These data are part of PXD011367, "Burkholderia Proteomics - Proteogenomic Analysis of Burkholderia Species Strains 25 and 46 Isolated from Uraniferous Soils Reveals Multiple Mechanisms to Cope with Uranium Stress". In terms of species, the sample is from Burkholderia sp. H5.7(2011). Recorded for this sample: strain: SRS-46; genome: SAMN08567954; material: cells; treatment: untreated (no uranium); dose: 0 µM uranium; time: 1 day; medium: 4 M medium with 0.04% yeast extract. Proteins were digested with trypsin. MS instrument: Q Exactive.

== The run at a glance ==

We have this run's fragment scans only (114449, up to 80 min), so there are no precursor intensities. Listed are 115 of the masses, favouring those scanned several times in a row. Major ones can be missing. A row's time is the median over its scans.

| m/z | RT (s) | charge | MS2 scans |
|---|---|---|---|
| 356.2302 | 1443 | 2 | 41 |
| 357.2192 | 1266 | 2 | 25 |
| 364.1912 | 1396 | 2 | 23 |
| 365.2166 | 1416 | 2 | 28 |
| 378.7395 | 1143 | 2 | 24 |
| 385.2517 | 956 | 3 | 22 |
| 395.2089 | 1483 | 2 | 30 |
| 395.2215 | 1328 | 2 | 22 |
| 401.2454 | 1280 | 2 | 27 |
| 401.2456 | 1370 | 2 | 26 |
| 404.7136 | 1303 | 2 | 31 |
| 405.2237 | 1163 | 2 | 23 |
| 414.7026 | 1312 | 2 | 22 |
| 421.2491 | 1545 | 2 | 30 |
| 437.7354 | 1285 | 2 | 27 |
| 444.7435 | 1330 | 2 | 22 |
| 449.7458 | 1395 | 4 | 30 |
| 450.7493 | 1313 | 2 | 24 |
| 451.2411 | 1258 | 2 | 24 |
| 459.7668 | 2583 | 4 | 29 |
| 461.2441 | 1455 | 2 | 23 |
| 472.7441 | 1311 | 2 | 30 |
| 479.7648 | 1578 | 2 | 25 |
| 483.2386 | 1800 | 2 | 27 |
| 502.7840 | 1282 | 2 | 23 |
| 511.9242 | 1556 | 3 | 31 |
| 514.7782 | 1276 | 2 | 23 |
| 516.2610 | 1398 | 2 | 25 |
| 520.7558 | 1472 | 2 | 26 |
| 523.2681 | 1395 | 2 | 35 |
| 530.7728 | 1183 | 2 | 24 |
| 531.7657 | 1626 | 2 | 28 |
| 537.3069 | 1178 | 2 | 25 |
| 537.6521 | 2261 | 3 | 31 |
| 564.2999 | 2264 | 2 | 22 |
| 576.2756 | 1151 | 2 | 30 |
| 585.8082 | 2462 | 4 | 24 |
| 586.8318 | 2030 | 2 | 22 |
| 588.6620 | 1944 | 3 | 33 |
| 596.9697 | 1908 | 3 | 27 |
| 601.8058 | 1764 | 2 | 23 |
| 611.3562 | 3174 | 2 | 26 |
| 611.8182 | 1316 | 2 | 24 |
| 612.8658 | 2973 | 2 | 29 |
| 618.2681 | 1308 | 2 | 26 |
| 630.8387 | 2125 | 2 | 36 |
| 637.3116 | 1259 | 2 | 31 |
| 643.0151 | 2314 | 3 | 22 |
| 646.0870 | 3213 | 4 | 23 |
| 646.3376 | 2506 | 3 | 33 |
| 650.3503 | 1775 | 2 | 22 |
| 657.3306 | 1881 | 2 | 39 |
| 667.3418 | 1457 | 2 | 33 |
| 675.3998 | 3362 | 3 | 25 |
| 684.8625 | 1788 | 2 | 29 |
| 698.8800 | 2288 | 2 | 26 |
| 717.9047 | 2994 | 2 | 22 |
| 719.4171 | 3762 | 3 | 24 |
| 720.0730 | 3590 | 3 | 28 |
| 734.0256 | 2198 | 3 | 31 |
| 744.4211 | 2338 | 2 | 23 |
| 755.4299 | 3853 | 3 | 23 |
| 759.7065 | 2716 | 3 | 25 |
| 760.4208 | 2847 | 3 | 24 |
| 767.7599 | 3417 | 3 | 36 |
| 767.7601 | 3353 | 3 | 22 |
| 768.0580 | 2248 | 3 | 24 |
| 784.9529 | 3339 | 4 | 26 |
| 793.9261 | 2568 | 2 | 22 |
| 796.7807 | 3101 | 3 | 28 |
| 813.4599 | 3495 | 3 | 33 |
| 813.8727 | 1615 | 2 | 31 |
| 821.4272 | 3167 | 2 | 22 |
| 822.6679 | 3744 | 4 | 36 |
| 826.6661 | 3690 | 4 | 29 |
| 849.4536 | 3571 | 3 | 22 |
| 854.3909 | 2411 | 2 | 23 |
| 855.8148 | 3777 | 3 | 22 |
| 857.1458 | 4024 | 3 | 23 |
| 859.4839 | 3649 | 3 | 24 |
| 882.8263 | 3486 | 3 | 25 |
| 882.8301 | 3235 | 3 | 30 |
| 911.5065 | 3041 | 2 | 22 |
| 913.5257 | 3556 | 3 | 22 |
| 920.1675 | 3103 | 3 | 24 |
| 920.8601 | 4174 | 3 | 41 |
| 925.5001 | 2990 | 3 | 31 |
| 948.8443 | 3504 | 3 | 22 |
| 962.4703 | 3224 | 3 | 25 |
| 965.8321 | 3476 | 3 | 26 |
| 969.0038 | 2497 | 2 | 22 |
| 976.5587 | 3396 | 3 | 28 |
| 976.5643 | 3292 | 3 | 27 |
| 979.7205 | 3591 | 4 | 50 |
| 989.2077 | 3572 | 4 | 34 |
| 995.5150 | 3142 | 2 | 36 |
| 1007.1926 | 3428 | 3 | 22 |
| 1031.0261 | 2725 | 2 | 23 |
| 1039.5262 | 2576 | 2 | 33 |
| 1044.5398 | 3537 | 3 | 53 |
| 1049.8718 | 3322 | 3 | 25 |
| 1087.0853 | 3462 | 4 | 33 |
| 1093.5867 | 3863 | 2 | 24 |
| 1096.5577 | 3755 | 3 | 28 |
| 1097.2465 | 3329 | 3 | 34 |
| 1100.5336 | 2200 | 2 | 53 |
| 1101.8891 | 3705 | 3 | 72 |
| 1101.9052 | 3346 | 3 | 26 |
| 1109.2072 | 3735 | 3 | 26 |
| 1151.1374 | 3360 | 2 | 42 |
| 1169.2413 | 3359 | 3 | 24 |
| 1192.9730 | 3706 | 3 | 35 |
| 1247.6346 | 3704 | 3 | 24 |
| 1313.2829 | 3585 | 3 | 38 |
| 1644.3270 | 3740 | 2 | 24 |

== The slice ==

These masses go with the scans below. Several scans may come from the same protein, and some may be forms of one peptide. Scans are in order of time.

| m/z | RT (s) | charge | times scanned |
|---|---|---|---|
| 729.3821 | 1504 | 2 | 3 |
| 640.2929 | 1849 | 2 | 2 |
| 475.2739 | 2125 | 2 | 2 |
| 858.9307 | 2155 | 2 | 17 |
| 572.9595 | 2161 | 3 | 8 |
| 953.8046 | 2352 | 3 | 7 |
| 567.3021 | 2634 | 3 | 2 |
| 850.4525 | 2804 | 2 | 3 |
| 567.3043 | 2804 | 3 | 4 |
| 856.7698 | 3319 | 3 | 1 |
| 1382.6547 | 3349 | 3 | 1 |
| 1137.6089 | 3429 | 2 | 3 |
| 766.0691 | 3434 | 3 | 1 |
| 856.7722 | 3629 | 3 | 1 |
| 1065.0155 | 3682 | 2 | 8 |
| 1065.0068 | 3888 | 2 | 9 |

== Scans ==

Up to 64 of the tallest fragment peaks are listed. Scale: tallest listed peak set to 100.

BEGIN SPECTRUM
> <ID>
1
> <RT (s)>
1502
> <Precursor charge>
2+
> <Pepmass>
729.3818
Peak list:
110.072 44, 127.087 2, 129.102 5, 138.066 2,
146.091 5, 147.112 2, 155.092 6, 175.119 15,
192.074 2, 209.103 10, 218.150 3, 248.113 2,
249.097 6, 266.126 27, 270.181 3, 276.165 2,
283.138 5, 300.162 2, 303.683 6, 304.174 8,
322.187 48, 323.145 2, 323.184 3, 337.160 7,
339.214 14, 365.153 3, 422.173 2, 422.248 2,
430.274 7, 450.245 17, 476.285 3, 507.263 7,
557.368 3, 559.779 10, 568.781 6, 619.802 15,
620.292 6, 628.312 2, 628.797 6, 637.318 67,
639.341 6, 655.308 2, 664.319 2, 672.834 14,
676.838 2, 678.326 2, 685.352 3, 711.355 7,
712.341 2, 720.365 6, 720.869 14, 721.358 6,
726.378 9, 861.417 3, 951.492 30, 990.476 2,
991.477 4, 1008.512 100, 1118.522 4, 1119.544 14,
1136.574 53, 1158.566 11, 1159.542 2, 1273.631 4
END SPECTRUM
Fragment matches: 1008.512 y9, 637.318 y11^2, 1136.574 y10, 322.187 b3, 110.072 Imm-H, 951.492 y8, 266.126 internal HQ, 450.245 b4, 175.119 y1, 672.834 y12^2, 1119.544 y10-NH3, 720.869 p-NH3^2, 209.103 internal AH, 559.779 y10-H2O^2, 726.378 y6, 304.174 b3-H2O, 337.160 internal AHQ, 507.263 b5, 720.365 p-H2O^2, 628.797 y11-NH3^2, 639.341 y5, 568.781 y10^2, 283.138 internal QGP, 1273.631 y11, 991.477 y9-NH3, 476.285 y4, 628.312 y11-H2O^2, 664.319 y12-NH3^2, 323.145 internal HQG, 422.248 a4, 276.165 y2
Likeliest peptide: IAHQGPQSYSLTR 0.99

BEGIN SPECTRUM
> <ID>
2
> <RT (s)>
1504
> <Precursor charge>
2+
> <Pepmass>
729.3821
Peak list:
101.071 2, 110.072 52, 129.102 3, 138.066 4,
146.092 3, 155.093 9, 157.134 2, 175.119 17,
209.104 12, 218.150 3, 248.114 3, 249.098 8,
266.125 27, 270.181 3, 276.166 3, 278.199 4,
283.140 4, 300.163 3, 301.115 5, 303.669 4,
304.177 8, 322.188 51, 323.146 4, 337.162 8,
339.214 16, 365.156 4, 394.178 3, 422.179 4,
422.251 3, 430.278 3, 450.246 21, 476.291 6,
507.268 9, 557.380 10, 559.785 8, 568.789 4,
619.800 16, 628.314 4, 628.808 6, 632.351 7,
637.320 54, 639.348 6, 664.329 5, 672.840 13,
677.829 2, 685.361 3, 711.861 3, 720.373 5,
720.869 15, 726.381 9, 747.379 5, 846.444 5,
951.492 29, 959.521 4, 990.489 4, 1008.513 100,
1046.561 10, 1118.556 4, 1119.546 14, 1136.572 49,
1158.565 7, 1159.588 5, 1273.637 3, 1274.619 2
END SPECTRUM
The same precursor as scan 1 and at about the same time. Recurring here: that scan's y6, y8, y9, y10, y10^2, y11, y11^2 and y12^2.
Fragment matches: 1008.513 y9, 637.320 y11^2, 110.072 Imm-H, 322.188 b3, 1136.572 y10, 951.492 y8, 266.125 internal HQ, 450.246 b4, 175.119 y1, 720.869 p-NH3^2, 1119.546 y10-NH3, 672.840 y12^2, 209.104 internal AH, 507.268 b5, 726.381 y6, 304.177 b3-H2O, 337.162 internal AHQ, 559.785 y10-H2O^2, 639.348 y5, 628.808 y11-NH3^2, 720.373 p-H2O^2, 664.329 y12-NH3^2, 568.789 y10^2, 628.314 y11-H2O^2, 1118.556 y10-H2O, 283.140 internal QGP, 323.146 internal HQG, 1273.637 y11, 276.166 y2, 422.251 a4, 157.134 a2, 101.071 Imm-Q
Likeliest peptide: IAHQGPQSYSLTR 0.99
Another precursor seems to contribute: GENISLVDGGSQKR (2+), giving 301.115 b3, 632.351 y6, 747.379 y7, 846.444 y8, 1046.561 y10

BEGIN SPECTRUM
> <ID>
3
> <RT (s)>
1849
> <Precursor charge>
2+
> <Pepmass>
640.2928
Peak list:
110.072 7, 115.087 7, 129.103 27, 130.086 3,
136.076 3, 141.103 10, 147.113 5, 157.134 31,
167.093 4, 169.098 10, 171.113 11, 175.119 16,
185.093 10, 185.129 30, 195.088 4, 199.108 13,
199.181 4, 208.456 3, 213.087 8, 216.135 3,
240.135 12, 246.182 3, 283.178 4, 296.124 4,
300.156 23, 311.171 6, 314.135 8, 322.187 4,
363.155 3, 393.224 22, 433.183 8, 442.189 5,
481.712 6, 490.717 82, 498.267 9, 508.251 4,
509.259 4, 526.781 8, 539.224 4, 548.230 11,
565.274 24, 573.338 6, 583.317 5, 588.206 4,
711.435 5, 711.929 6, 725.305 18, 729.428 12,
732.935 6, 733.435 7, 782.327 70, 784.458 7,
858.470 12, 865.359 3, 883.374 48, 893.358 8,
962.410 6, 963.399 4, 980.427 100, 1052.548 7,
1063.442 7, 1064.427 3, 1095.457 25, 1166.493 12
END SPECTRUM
Fragment matches: 980.427 y9, 490.717 y9^2, 782.327 y7, 883.374 y8, 157.134 a2, 185.129 b2, 1095.457 y10, 565.274 y5, 300.156 b3, 393.224 y3, 725.305 y6, 175.119 y1, 199.108 internal PT, 1166.493 y11, 171.113 internal PT-CO, 548.230 y10^2, 185.093 internal DP-CO, 433.183 y8-H2O^2, 213.087 internal DP, 314.135 internal DPT, 481.712 y9-H2O^2, 962.410 y9-H2O, 442.189 y8^2, 322.187 y2, 588.206 internal PTGC[Carbamidomethyl]GD, 963.399 y9-NH3, 539.224 y10-H2O^2, 296.124 internal DPT-H2O, 508.251 y4, 865.359 y8-H2O, 363.155 y6^2
Likeliest peptide: IADPTGC[Carbamidomethyl]GDAFR 0.99
Another precursor seems to contribute: ILGHEGVGIVER (2+), giving 573.338 y5, 729.428 y7, 858.470 y8, 1052.548 y10

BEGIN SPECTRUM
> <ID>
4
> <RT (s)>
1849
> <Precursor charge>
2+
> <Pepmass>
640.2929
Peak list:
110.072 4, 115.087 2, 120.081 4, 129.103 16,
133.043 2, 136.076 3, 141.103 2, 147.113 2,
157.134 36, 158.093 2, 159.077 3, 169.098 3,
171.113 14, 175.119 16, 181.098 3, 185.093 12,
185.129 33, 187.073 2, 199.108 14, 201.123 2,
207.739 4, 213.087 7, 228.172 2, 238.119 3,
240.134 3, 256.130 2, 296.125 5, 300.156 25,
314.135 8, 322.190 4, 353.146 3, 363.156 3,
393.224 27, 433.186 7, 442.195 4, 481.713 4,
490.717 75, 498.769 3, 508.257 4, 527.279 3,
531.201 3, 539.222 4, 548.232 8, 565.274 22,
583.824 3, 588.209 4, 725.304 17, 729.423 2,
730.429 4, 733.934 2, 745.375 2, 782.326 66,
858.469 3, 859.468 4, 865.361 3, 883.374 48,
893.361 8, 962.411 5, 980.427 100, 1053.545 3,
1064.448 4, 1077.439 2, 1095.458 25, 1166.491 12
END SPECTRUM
The same precursor as scan 3 and at about the same time. Recurring here: that scan's y7, y8, y8^2, y9, y9^2, y10, y10^2 and y11.
Fragment matches: 980.427 y9, 490.717 y9^2, 782.326 y7, 883.374 y8, 157.134 a2, 185.129 b2, 393.224 y3, 300.156 b3, 1095.458 y10, 565.274 y5, 725.304 y6, 175.119 y1, 171.113 internal PT-CO, 199.108 internal PT, 1166.491 y11, 185.093 internal DP-CO, 548.232 y10^2, 314.135 internal DPT, 433.186 y8-H2O^2, 213.087 internal DP, 962.411 y9-H2O, 296.125 internal DPT-H2O, 588.209 internal PTGC[Carbamidomethyl]GD, 322.190 y2, 120.081 Imm-F, 508.257 y4, 442.195 y8^2, 539.222 y10-H2O^2, 481.713 y9-H2O^2, 181.098 internal PT-H2O, 159.077 internal TG, 363.156 y6^2, 238.119 internal PTG-H2O, 865.361 y8-H2O, 158.093 y1-NH3, 187.073 internal AD, 1077.439 y10-H2O, 133.043 Imm-C(cam), 256.130 internal PTG
Likeliest peptide: IADPTGC[Carbamidomethyl]GDAFR 0.99

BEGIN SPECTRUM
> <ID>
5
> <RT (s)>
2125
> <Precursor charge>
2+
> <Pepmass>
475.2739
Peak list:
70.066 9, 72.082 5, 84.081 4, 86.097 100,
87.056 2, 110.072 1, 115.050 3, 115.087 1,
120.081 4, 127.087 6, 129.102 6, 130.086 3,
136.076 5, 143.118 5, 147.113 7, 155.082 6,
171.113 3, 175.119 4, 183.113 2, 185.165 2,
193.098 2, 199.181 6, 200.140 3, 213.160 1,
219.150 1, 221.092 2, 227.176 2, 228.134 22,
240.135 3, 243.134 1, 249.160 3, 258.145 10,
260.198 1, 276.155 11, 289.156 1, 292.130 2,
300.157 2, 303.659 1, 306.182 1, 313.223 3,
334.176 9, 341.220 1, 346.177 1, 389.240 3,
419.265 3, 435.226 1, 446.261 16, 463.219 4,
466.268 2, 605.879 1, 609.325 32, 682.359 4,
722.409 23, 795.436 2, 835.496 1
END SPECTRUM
Fragment matches: 86.097 Imm-L/I, 609.325 y5, 722.409 y6, 228.134 b3, 446.261 y4, 276.155 y2, 258.145 y2-H2O, 334.176 internal LYG, 147.113 y1, 129.102 y1-H2O, 199.181 internal LL-CO, 143.118 internal GL-CO, 136.076 Imm-Y, 84.081 Imm-K-NH3, 463.219 internal YGIE, 171.113 internal GL, 200.140 a3, 130.086 y1-NH3, 389.240 y3, 115.050 b2, 313.223 a4, 87.056 a2, 221.092 internal YG, 227.176 internal LL, 466.268 p-H2O^2, 300.157 internal GIE, 193.098 internal YG-CO, 243.134 internal IE, 341.220 b4, 835.496 y7
Likeliest peptide: GGLLYGIEK 0.99

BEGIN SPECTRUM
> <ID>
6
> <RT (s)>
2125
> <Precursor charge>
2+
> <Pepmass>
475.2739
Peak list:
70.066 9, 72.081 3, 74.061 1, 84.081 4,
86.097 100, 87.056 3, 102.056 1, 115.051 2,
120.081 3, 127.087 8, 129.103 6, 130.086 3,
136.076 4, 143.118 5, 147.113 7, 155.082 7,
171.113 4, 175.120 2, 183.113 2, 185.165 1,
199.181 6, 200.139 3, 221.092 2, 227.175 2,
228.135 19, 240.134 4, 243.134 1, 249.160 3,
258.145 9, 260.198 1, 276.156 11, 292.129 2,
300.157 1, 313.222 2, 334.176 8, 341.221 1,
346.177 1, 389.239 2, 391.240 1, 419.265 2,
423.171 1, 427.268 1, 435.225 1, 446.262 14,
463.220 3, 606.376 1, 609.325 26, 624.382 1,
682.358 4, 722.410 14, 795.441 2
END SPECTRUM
Same precursor as scan 5 and at about the same time. The peaks in common include that scan's b3, b4, y1, y2, y3, y4, y5 and y6.
Fragment matches: 86.097 Imm-L/I, 609.325 y5, 228.135 b3, 722.410 y6, 446.262 y4, 276.156 y2, 258.145 y2-H2O, 334.176 internal LYG, 147.113 y1, 129.103 y1-H2O, 199.181 internal LL-CO, 143.118 internal GL-CO, 84.081 Imm-K-NH3, 136.076 Imm-Y, 171.113 internal GL, 463.220 internal YGIE, 130.086 y1-NH3, 87.056 a2, 200.139 a3, 389.239 y3, 115.051 b2, 313.222 a4, 221.092 internal YG, 227.175 internal LL, 341.221 b4, 300.157 internal GIE, 102.056 Imm-E, 243.134 internal IE
Likeliest peptide: GGLLYGIEK 0.99

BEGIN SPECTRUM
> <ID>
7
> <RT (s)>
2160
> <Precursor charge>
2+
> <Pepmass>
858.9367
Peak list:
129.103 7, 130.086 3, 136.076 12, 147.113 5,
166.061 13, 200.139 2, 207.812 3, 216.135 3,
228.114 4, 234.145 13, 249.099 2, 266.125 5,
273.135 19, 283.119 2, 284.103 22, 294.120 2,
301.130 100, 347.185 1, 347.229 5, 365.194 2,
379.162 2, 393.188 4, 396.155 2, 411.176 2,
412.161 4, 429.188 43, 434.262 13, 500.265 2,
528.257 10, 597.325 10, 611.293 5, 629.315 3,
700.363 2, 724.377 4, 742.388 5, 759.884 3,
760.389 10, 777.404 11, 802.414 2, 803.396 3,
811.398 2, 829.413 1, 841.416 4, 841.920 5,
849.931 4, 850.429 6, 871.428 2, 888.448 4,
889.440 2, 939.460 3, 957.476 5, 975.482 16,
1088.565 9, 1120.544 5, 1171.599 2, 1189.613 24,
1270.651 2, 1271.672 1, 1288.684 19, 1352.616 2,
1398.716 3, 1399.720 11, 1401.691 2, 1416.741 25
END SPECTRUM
Fragment matches: 301.130 b2, 429.188 b3, 1416.741 y12, 1189.613 y10, 1288.684 y11, 273.135 a2, 975.482 y8, 434.262 y4, 234.145 y2, 136.076 Imm-Y, 777.404 y13^2, 1399.720 y12-NH3, 597.325 y5, 760.389 y6, 528.257 b4, 1088.565 y9, 129.103 y1-H2O, 850.429 p-NH3^2, 266.125 internal HQ, 742.388 b6, 347.229 y3, 957.476 b8, 147.113 y1, 611.293 b5-H2O, 1120.544 b9, 849.931 p-H2O^2, 888.448 y7, 724.377 b6-H2O, 412.161 b3-NH3, 130.086 y1-NH3, 216.135 y2-H2O, 411.176 b3-H2O, 500.265 a4, 871.428 y7-NH3, 1171.599 y10-H2O, 379.162 internal SQY, 365.194 internal HQV, 283.119 b2-H2O, 700.363 y12-NH3^2
Likeliest peptide: YHQVTLSQYYSLSK 0.99

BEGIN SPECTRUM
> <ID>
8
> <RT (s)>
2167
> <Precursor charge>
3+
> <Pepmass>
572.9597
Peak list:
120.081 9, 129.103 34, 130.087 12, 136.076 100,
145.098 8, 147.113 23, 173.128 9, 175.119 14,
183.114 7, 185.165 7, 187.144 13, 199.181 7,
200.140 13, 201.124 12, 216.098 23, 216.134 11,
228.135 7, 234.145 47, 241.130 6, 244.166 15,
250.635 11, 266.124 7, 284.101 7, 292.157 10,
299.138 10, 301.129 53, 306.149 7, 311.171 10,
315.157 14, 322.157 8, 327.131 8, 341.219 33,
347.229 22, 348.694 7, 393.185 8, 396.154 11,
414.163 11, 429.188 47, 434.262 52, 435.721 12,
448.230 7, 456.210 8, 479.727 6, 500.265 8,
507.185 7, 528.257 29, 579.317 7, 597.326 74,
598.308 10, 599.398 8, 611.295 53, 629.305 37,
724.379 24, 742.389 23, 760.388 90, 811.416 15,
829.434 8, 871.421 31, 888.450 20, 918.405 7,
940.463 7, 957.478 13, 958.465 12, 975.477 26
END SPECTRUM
Same neutral mass as scan 7, at another charge and at about the same time. The peaks in common include that scan's y1, y2, y3, y4, y5, y6, y7 and y8.
Fragment matches: 136.076 Imm-Y, 760.388 y6, 597.326 y5, 301.129 b2, 611.295 b5-H2O, 434.262 y4, 234.145 y2, 429.188 b3, 629.305 b5, 129.103 y1-H2O, 871.421 y7-NH3, 528.257 b4, 975.477 y8, 724.379 b6-H2O, 216.098 internal SQ, 742.389 b6, 147.113 y1, 347.229 y3, 888.450 y7, 811.416 b7-H2O, 315.157 b5^2, 957.478 b8, 200.140 internal QV-CO, 435.721 y7-H2O^2, 201.124 internal VT, 130.087 y1-NH3, 396.154 internal YYS-H2O, 414.163 internal YYS, 216.134 y2-H2O, 173.128 internal VT-CO, 500.265 a4, 266.124 internal HQ, 306.149 b5-H2O^2, 579.317 y5-H2O, 183.114 internal VT-H2O, 228.135 internal QV, 479.727 y8-NH3^2
Likeliest peptide: YHQVTLSQYYSLSK 0.99

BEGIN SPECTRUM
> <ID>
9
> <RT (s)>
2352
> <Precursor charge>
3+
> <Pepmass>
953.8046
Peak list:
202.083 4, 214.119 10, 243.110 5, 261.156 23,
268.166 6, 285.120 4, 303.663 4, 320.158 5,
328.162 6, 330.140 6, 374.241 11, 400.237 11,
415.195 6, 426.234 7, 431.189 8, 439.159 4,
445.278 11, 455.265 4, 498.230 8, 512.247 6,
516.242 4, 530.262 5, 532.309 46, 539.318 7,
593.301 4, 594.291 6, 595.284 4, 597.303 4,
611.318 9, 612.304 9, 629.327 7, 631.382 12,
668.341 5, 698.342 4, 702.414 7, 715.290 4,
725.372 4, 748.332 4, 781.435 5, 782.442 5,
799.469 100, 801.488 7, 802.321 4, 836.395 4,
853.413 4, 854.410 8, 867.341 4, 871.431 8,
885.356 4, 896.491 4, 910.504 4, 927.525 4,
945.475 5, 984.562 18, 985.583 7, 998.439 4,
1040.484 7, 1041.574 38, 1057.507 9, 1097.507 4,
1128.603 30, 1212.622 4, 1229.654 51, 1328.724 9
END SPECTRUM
Fragment matches: 799.469 y8, 1229.654 y13, 532.309 y5, 1041.574 y11, 1128.603 y12, 261.156 y2, 631.382 y6, 445.278 y4, 374.241 y3, 400.237 y8^2, 214.119 b2, 612.304 b6-NH3, 1057.507 b11, 1328.724 y14, 611.318 b6-H2O, 498.230 b5-H2O, 854.410 b10-NH3, 871.431 b10, 426.234 internal PAVSA, 539.318 internal PAVSAI, 629.327 b6, 1040.484 b11-NH3, 702.414 y7, 268.166 internal PAV, 328.162 b3, 330.140 internal SGGQ, 415.195 b4, 782.442 y8-NH3, 243.110 internal GGQ, 668.341 b7-H2O, 1212.622 y13-NH3, 853.413 b10-H2O, 910.504 y9-NH3, 927.525 y9, 1097.507 b12-NH3, 516.242 b5, 202.083 internal NS, 455.265 y9-H2O^2
Likeliest peptide: VNNSTLGGGAWGDNSTVTSGGQPAVSAINK 0.99

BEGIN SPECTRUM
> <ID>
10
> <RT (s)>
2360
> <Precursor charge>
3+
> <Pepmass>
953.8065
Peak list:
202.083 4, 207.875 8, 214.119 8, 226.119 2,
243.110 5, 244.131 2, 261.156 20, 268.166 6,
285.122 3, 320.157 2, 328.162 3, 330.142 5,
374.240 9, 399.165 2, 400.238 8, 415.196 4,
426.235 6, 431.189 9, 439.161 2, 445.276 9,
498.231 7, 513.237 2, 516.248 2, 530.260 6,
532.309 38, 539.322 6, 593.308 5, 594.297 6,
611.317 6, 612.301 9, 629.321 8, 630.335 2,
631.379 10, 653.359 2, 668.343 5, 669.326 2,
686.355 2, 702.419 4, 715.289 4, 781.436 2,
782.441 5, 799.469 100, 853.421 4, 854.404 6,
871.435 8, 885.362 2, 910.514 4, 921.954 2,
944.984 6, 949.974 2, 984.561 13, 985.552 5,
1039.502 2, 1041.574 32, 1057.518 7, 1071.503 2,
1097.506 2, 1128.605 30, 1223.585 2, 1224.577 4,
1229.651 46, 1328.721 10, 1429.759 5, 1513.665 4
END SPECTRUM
Same precursor as scan 9 and at about the same time. The peaks in common include scan 9's y6, y7, y8, y8^2, y11, y12, y13 and y14.
Fragment matches: 799.469 y8, 1229.651 y13, 532.309 y5, 1041.574 y11, 1128.605 y12, 261.156 y2, 984.561 y10, 631.379 y6, 1328.721 y14, 445.276 y4, 374.240 y3, 612.301 b6-NH3, 214.119 b2, 871.435 b10, 629.321 b6, 400.238 y8^2, 1057.518 b11, 498.231 b5-H2O, 268.166 internal PAV, 611.317 b6-H2O, 426.235 internal PAVSA, 854.404 b10-NH3, 539.322 internal PAVSAI, 243.110 internal GGQ, 330.142 internal SGGQ, 668.343 b7-H2O, 1429.759 y15, 782.441 y8-NH3, 702.419 y7, 202.083 internal NS, 853.421 b10-H2O, 1513.665 b16-H2O, 415.196 b4, 910.514 y9-NH3, 328.162 b3, 1039.502 b11-H2O, 669.326 b7-NH3, 686.355 b7, 1097.506 b12-NH3, 516.248 b5, 226.119 internal QP, 244.131 y2-NH3
Likeliest peptide: VNNSTLGGGAWGDNSTVTSGGQPAVSAINK 0.99

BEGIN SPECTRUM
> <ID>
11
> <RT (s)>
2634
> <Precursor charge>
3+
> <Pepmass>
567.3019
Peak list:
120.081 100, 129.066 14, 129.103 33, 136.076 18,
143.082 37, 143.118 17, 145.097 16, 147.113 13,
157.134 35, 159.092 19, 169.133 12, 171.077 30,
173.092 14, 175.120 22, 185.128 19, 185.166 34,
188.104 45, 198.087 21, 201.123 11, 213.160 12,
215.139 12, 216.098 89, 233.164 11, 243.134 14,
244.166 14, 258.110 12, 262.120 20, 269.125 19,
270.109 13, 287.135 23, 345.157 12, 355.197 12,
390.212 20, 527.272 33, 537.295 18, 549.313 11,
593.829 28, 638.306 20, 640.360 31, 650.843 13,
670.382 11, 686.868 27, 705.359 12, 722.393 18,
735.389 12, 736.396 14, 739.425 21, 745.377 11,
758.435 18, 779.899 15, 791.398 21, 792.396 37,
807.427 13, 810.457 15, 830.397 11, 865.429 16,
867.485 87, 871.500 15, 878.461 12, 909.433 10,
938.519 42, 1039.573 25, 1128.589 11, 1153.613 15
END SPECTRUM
Fragment matches: 120.081 Imm-F, 216.098 b2, 867.485 y7, 188.104 a2, 938.519 y8, 157.134 internal AI-CO, 185.166 internal VL-CO, 527.272 y3, 129.103 y1-H2O, 640.360 y4, 1039.573 y9, 287.135 b3, 739.425 y5, 198.087 b2-H2O, 262.120 internal FN, 269.125 b3-H2O, 159.092 Imm-W, 185.128 internal AI, 722.393 y5-NH3, 145.097 internal TA-CO, 1153.613 y10, 810.457 y6, 173.092 internal TA, 129.066 internal AG, 147.113 y1, 650.843 y11^2, 270.109 b3-NH3, 213.160 internal VL
Likeliest peptide: NTAIFNTAGAVLH[Carbamidomethyl]WK 0.50

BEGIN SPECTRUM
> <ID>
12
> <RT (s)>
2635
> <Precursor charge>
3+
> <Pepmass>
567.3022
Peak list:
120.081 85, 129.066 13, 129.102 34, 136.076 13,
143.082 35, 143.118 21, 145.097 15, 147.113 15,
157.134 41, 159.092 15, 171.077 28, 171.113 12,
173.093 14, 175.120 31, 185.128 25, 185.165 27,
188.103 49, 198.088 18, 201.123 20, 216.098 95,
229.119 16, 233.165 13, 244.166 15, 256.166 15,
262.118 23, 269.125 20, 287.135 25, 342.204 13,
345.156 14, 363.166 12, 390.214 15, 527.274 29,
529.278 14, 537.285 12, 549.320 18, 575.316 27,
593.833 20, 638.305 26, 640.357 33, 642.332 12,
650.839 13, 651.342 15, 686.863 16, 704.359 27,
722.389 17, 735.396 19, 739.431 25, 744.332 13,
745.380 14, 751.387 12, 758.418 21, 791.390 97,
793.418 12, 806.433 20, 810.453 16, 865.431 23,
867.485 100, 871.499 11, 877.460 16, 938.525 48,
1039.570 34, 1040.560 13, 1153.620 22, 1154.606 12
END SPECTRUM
Fragment matches: 867.485 y7, 216.098 b2, 120.081 Imm-F, 188.103 a2, 938.525 y8, 157.134 internal AI-CO, 1039.570 y9, 129.102 y1-H2O, 640.357 y4, 527.274 y3, 185.128 internal AI, 739.431 y5, 287.135 b3, 262.118 internal FN, 1153.620 y10, 143.118 internal AV-CO, 269.125 b3-H2O, 198.088 b2-H2O, 722.389 y5-NH3, 810.453 y6, 147.113 y1, 651.342 y11^2+i, 145.097 internal TA-CO, 159.092 Imm-W, 345.156 internal FNT-H2O, 529.278 b5-H2O, 173.093 internal TA, 650.839 y11^2, 129.066 internal AG, 363.166 internal FNT, 793.418 y14^2, 171.113 internal AV, 642.332 y11-NH3^2
Likeliest peptide: NTAIFNTAGAVLH[Carbamidomethyl]WK 0.45

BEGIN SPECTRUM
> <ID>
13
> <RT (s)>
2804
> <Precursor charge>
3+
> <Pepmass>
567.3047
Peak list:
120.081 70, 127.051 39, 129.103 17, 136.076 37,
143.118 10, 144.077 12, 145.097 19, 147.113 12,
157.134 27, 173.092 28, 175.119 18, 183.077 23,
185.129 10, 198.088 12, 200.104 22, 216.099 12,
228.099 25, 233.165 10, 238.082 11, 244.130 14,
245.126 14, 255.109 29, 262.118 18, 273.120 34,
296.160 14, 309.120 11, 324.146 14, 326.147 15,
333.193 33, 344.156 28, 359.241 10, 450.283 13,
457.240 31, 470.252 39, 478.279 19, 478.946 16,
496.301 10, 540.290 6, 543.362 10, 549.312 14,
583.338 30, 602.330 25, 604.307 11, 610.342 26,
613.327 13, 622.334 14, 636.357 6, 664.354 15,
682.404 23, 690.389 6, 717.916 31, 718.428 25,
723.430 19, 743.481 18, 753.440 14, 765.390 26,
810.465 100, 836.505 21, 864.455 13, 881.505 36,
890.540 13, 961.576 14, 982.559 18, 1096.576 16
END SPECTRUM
Fragment matches: 810.465 y7, 120.081 Imm-F, 470.252 y3, 881.505 y8, 273.120 b2, 333.193 y2, 457.240 b4, 583.338 y4, 255.109 b2-H2O, 173.092 internal TA, 344.156 b3, 157.134 internal AI-CO, 682.404 y5, 200.104 internal AGA, 145.097 internal TA-CO, 262.118 internal FN, 982.559 y9, 129.103 y1-H2O, 1096.576 y10, 326.147 b3-H2O, 753.440 y6, 324.146 internal HW, 622.334 y11^2, 245.126 a2, 613.327 y11-H2O^2, 147.113 y1, 216.099 internal NT, 198.088 internal NT-H2O, 144.077 a1, 604.307 b5, 185.129 internal AI, 540.290 y10-NH3^2
Likeliest peptide: [Carbamidomethyl]-NTAIFNTAGAVLHWK 0.70

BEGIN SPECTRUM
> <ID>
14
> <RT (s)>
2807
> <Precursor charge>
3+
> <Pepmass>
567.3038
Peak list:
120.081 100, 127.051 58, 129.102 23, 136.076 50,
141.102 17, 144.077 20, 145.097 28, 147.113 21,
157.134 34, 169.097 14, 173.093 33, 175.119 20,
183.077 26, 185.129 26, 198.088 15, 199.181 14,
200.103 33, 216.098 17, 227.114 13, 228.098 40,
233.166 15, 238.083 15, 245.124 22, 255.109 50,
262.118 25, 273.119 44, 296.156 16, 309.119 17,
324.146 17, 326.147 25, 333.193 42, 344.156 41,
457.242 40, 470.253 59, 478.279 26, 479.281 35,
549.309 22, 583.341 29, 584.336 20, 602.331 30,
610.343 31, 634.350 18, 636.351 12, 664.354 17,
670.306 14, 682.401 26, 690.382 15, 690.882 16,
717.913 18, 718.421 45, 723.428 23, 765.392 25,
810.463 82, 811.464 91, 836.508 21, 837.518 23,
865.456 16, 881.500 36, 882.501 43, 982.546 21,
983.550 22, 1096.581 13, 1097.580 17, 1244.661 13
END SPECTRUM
Fragment matches: 120.081 Imm-F, 810.463 y7, 470.253 y3, 255.109 b2-H2O, 273.119 b2, 333.193 y2, 344.156 b3, 457.242 b4, 881.500 y8, 200.103 internal AGA, 583.341 y4, 682.401 y5, 326.147 b3-H2O, 129.102 y1-H2O, 245.124 a2, 983.550 y9+i, 147.113 y1, 982.546 y9, 144.077 a1, 227.114 y3-NH3^2, 1096.581 y10
Likeliest peptide: [Carbamidomethyl]-NTAIFNTAGAVLHWK 0.75

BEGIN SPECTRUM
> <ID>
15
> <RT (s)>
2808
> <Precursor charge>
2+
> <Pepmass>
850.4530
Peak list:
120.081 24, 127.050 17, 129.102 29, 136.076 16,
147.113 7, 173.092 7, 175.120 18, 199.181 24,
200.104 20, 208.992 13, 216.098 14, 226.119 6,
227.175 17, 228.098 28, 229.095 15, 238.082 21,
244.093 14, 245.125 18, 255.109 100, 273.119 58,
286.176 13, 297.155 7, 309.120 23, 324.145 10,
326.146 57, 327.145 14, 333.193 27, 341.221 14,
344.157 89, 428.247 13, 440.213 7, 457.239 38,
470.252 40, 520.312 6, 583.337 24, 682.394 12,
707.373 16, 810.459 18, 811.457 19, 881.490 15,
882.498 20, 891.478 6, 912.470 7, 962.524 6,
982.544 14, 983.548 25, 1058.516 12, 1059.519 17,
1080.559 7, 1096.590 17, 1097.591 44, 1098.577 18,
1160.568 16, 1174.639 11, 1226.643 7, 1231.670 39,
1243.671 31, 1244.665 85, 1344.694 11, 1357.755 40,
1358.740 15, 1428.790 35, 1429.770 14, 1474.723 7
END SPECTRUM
Fragment matches: 255.109 b2-H2O, 344.157 b3, 273.119 b2, 326.146 b3-H2O, 470.252 y3, 457.239 b4, 1243.671 y11, 129.102 y1-H2O, 333.193 y2, 583.337 y4, 120.081 Imm-F, 200.104 internal AGA, 810.459 y7, 245.125 a2, 1096.590 y10, 881.490 y8, 341.221 internal GAVL, 216.098 internal NT, 982.544 y9, 286.176 internal TAI, 682.394 y5, 324.145 internal HW, 440.213 b4-NH3, 1226.643 y11-NH3, 147.113 y1, 173.092 internal TA
Likeliest peptide: [Carbamidomethyl]-NTAIFNTAGAVLHWK 0.70

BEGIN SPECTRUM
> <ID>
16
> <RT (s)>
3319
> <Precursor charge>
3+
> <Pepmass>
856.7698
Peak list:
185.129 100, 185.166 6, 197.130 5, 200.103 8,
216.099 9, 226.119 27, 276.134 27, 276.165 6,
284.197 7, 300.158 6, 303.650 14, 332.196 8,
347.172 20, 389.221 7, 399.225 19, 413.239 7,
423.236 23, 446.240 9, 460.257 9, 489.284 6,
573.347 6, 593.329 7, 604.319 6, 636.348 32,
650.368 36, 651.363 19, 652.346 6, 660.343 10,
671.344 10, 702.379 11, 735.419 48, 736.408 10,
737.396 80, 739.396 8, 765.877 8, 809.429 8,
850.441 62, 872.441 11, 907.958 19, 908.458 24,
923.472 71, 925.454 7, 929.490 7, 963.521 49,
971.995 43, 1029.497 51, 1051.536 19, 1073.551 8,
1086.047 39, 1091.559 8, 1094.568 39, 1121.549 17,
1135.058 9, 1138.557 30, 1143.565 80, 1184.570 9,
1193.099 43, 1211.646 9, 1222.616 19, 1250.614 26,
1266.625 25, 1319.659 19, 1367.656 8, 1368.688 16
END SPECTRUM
Fragment matches: nothing assigned
Likeliest peptide: unidentified

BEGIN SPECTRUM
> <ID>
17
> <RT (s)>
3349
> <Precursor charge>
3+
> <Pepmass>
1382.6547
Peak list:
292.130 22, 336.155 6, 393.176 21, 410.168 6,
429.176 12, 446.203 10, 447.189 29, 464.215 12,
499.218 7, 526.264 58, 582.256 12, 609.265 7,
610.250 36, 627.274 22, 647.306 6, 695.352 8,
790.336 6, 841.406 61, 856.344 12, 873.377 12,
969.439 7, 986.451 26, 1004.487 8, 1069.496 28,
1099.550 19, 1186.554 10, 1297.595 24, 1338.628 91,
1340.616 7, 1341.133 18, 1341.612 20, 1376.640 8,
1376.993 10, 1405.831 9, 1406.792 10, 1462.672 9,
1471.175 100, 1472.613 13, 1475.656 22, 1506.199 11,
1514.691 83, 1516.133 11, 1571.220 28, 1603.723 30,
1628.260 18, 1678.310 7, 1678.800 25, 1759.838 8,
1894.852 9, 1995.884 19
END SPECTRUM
Fragment matches: 1471.175 y27^2, 1338.628 y12, 1514.691 y28^2, 841.406 y7, 526.264 y4, 610.250 b5-NH3, 1603.723 y15, 447.189 b4-NH3, 1069.496 y9, 1571.220 y29^2, 986.451 b8-H2O, 1678.800 y31^2+i, 1297.595 y24^2, 292.130 b2, 1475.656 y13, 627.274 b5, 393.176 b3, 1995.884 y19, 1099.550 b9-H2O, 1341.133 y25^2, 464.215 b4, 873.377 b7-H2O, 1506.199 y28-NH3^2, 446.203 b4-H2O, 1186.554 b10-H2O, 1894.852 y18, 1462.672 y27-NH3^2, 1004.487 b8, 1376.640 p-NH3^3, 1759.838 y32^2, 609.265 b5-H2O, 1678.310 y31^2, 499.218 internal YTAY, 790.336 b6, 647.306 internal PYSPTT, 336.155 internal YTA
Likeliest peptide: QYTAYYTLLSPYSPTTWLTGAYGAHPGDIDSLDTSYR as its M+1 isotope 0.99

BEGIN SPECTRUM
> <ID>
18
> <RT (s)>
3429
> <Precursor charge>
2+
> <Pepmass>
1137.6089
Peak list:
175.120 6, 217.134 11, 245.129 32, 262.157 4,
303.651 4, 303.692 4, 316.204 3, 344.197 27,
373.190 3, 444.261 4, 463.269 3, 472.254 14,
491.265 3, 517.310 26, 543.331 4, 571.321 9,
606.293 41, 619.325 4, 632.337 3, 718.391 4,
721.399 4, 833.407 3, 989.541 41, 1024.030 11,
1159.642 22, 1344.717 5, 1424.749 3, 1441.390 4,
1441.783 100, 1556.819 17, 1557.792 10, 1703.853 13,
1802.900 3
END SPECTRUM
Fragment matches: 1441.783 y14, 606.293 internal PFVFD, 989.541 y9, 245.129 internal PF, 344.197 internal VPF, 517.310 y5, 1159.642 y11, 1556.819 y15, 472.254 b5, 1703.853 y16, 217.134 internal PF-CO, 1024.030 y19^2, 571.321 b6, 175.120 y1, 1344.717 y13, 721.399 y14^2, 718.391 b7, 444.261 a5, 543.331 a6, 632.337 y6, 491.265 internal PFVF, 833.407 b8, 1424.749 y14-NH3
Likeliest peptide: AGVPFVFDPGQGLPLFDGATLR 0.99

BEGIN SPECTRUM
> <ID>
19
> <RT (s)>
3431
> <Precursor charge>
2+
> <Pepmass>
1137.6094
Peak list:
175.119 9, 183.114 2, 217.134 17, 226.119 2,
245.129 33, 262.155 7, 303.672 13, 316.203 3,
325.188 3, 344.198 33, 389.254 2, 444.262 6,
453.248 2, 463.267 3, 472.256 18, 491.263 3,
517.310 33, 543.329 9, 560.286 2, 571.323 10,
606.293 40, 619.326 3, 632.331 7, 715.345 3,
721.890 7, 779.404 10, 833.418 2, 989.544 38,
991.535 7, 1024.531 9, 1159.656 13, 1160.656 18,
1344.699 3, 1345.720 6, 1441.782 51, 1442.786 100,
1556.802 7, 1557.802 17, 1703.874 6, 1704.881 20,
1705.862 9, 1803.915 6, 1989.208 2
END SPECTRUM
The same precursor as scan 18 and at about the same time. Recurring here: that scan's y1, y5, y6, y9, y11, y14, y15 and y16.
Fragment matches: 1441.782 y14, 606.293 internal PFVFD, 989.544 y9, 344.198 internal VPF, 517.310 y5, 472.256 b5, 1160.656 y11+i, 1159.656 y11, 571.323 b6, 779.404 y7, 543.329 a6, 175.119 y1, 1556.802 y15, 632.331 y6, 1703.874 y16, 444.262 a5, 491.263 internal PFVF, 325.188 b4, 389.254 y3, 453.248 internal PGQGL, 833.418 b8
Likeliest peptide: AGVPFVFDPGQGLPLFDGATLR 0.98

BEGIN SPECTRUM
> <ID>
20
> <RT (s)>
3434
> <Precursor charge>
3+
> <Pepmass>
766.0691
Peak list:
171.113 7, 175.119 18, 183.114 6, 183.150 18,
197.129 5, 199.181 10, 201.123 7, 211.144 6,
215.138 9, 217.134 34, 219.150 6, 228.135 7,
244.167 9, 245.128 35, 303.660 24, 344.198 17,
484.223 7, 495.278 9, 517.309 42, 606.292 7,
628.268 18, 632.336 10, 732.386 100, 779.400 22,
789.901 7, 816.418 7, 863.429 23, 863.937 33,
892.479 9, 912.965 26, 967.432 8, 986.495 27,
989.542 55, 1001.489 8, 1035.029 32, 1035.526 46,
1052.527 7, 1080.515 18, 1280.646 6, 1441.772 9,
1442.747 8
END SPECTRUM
Against scan 19, this peptide measures about 21.98 Da heavier. The peaks in common include that scan's y1, y5, y6, y7, y9 and y14.
Fragment matches: 989.542 y9, 1035.526 y19^2+i, 517.309 y5, 863.937 y16^2+i, 1035.029 y19^2, 986.495 y18^2, 912.965 y17^2, 863.429 y16^2, 779.400 y7, 175.119 y1, 344.198 internal VPF, 632.336 y6, 1441.772 y14, 892.479 y8, 495.278 y9^2, 789.901 y15^2, 228.135 b3
Likeliest peptide: AGVPFVFDPGQGLPLFDGATLR with a sodium ion in place of a proton (+21.982 Da) (unlocalised) 0.90

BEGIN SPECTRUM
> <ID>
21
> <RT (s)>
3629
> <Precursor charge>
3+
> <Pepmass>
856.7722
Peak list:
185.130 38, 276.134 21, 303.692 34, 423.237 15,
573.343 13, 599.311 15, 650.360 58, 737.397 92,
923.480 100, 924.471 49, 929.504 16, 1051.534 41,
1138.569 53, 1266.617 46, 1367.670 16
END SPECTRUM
Fragment matches: nothing assigned
Likeliest peptide: no confident match

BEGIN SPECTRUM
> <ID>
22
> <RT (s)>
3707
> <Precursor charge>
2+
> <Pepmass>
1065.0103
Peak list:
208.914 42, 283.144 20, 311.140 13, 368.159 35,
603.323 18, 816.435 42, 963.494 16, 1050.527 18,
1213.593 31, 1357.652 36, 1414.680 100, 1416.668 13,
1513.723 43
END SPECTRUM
Fragment matches: 1414.680 y15, 1513.723 y16, 816.435 y9, 1357.652 y14, 368.159 b3, 1213.593 y12, 283.144 a2, 603.323 y6, 1050.527 y11, 963.494 y10, 311.140 b2
Likeliest peptide: FYGFTVGGSYSFGGVAGATNR[Methyl] 0.80

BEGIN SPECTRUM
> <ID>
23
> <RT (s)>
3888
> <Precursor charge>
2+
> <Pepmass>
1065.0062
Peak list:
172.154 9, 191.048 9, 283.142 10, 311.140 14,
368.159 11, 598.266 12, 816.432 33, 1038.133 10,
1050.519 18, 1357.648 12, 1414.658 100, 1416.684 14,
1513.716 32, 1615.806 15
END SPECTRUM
Fragment matches: 1414.658 y15, 816.432 y9, 1513.716 y16, 1050.519 y11, 311.140 b2, 1357.648 y14, 598.266 b5-H2O, 368.159 b3, 283.142 a2
Likeliest peptide: FYGFTVGGSYSFGGVAGATNR[Methyl] 0.35

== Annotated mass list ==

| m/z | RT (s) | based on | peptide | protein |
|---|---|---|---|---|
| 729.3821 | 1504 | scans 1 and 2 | IAHQGPQSYSLTR | Sugar kinase (A0A105PQ57) |
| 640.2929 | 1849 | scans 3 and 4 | IADPTGC[Carbamidomethyl]GDAFR | Sugar kinase (A0A105PQ57) |
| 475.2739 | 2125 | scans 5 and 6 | GGLLYGIEK | Sugar kinase (A0A105PQ57) |
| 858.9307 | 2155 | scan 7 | YHQVTLSQYYSLSK | Porin (A0AB74DCK2) |
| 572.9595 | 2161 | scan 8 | YHQVTLSQYYSLSK | Porin (A0AB74DCK2) |
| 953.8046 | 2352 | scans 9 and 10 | VNNSTLGGGAWGDNSTVTSGGQPAVSAINK | Porin (A0AB74DCK2) |
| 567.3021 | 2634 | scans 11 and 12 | NTAIFNTAGAVLH[Carbamidomethyl]WK (uncertain) | Porin (A0AB74DCK2), if the peptide is right |
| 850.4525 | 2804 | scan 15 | [Carbamidomethyl]-NTAIFNTAGAVLHWK (uncertain) | Porin (A0AB74DCK2), if the peptide is right |
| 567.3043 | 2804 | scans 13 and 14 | [Carbamidomethyl]-NTAIFNTAGAVLHWK (uncertain) | Porin (A0AB74DCK2), if the peptide is right |
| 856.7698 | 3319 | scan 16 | not assigned | - |
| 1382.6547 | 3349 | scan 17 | QYTAYYTLLSPYSPTTWLTGAYGAHPGDIDSLDTSYR as its M+1 isotope | Porin (A0AB74DCK2) |
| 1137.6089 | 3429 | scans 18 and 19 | AGVPFVFDPGQGLPLFDGATLR | Sugar kinase (A0A105PQ57) |
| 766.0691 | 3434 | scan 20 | AGVPFVFDPGQGLPLFDGATLR, carrying a sodium ion in place of a proton (+21.982 Da) at an undetermined site | Sugar kinase (A0A105PQ57) |
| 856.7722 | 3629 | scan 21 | not assigned | - |
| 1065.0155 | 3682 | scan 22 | FYGFTVGGSYSFGGVAGATNR[Methyl] (uncertain) | a variant or close relative of Porin (A0AB74DCK2), if the peptide is right |
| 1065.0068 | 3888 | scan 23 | FYGFTVGGSYSFGGVAGATNR[Methyl] (only a guess) | a variant or close relative of Porin (A0AB74DCK2), if the peptide is right |

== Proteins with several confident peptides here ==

- Scans 1, 2, 3, 4, 5, 6, 18, 19 and 20: 4 peptides of Sugar kinase (WL29_10665, A0A105PQ57, Burkholderia ubonensis). These scans cover residues 159-180, 245-265 and 284-296 of its 312 residues.
- Scans 7, 8, 9, 10 and 17: 3 peptides of Porin (DF015_14570, A0AB74DCK2, Burkholderia ubonensis). These scans cover residues 126-162, 218-247 and 333-346 of its 400 residues. Scans 11, 12, 13, 14, 15, 22 and 23 may belong here too.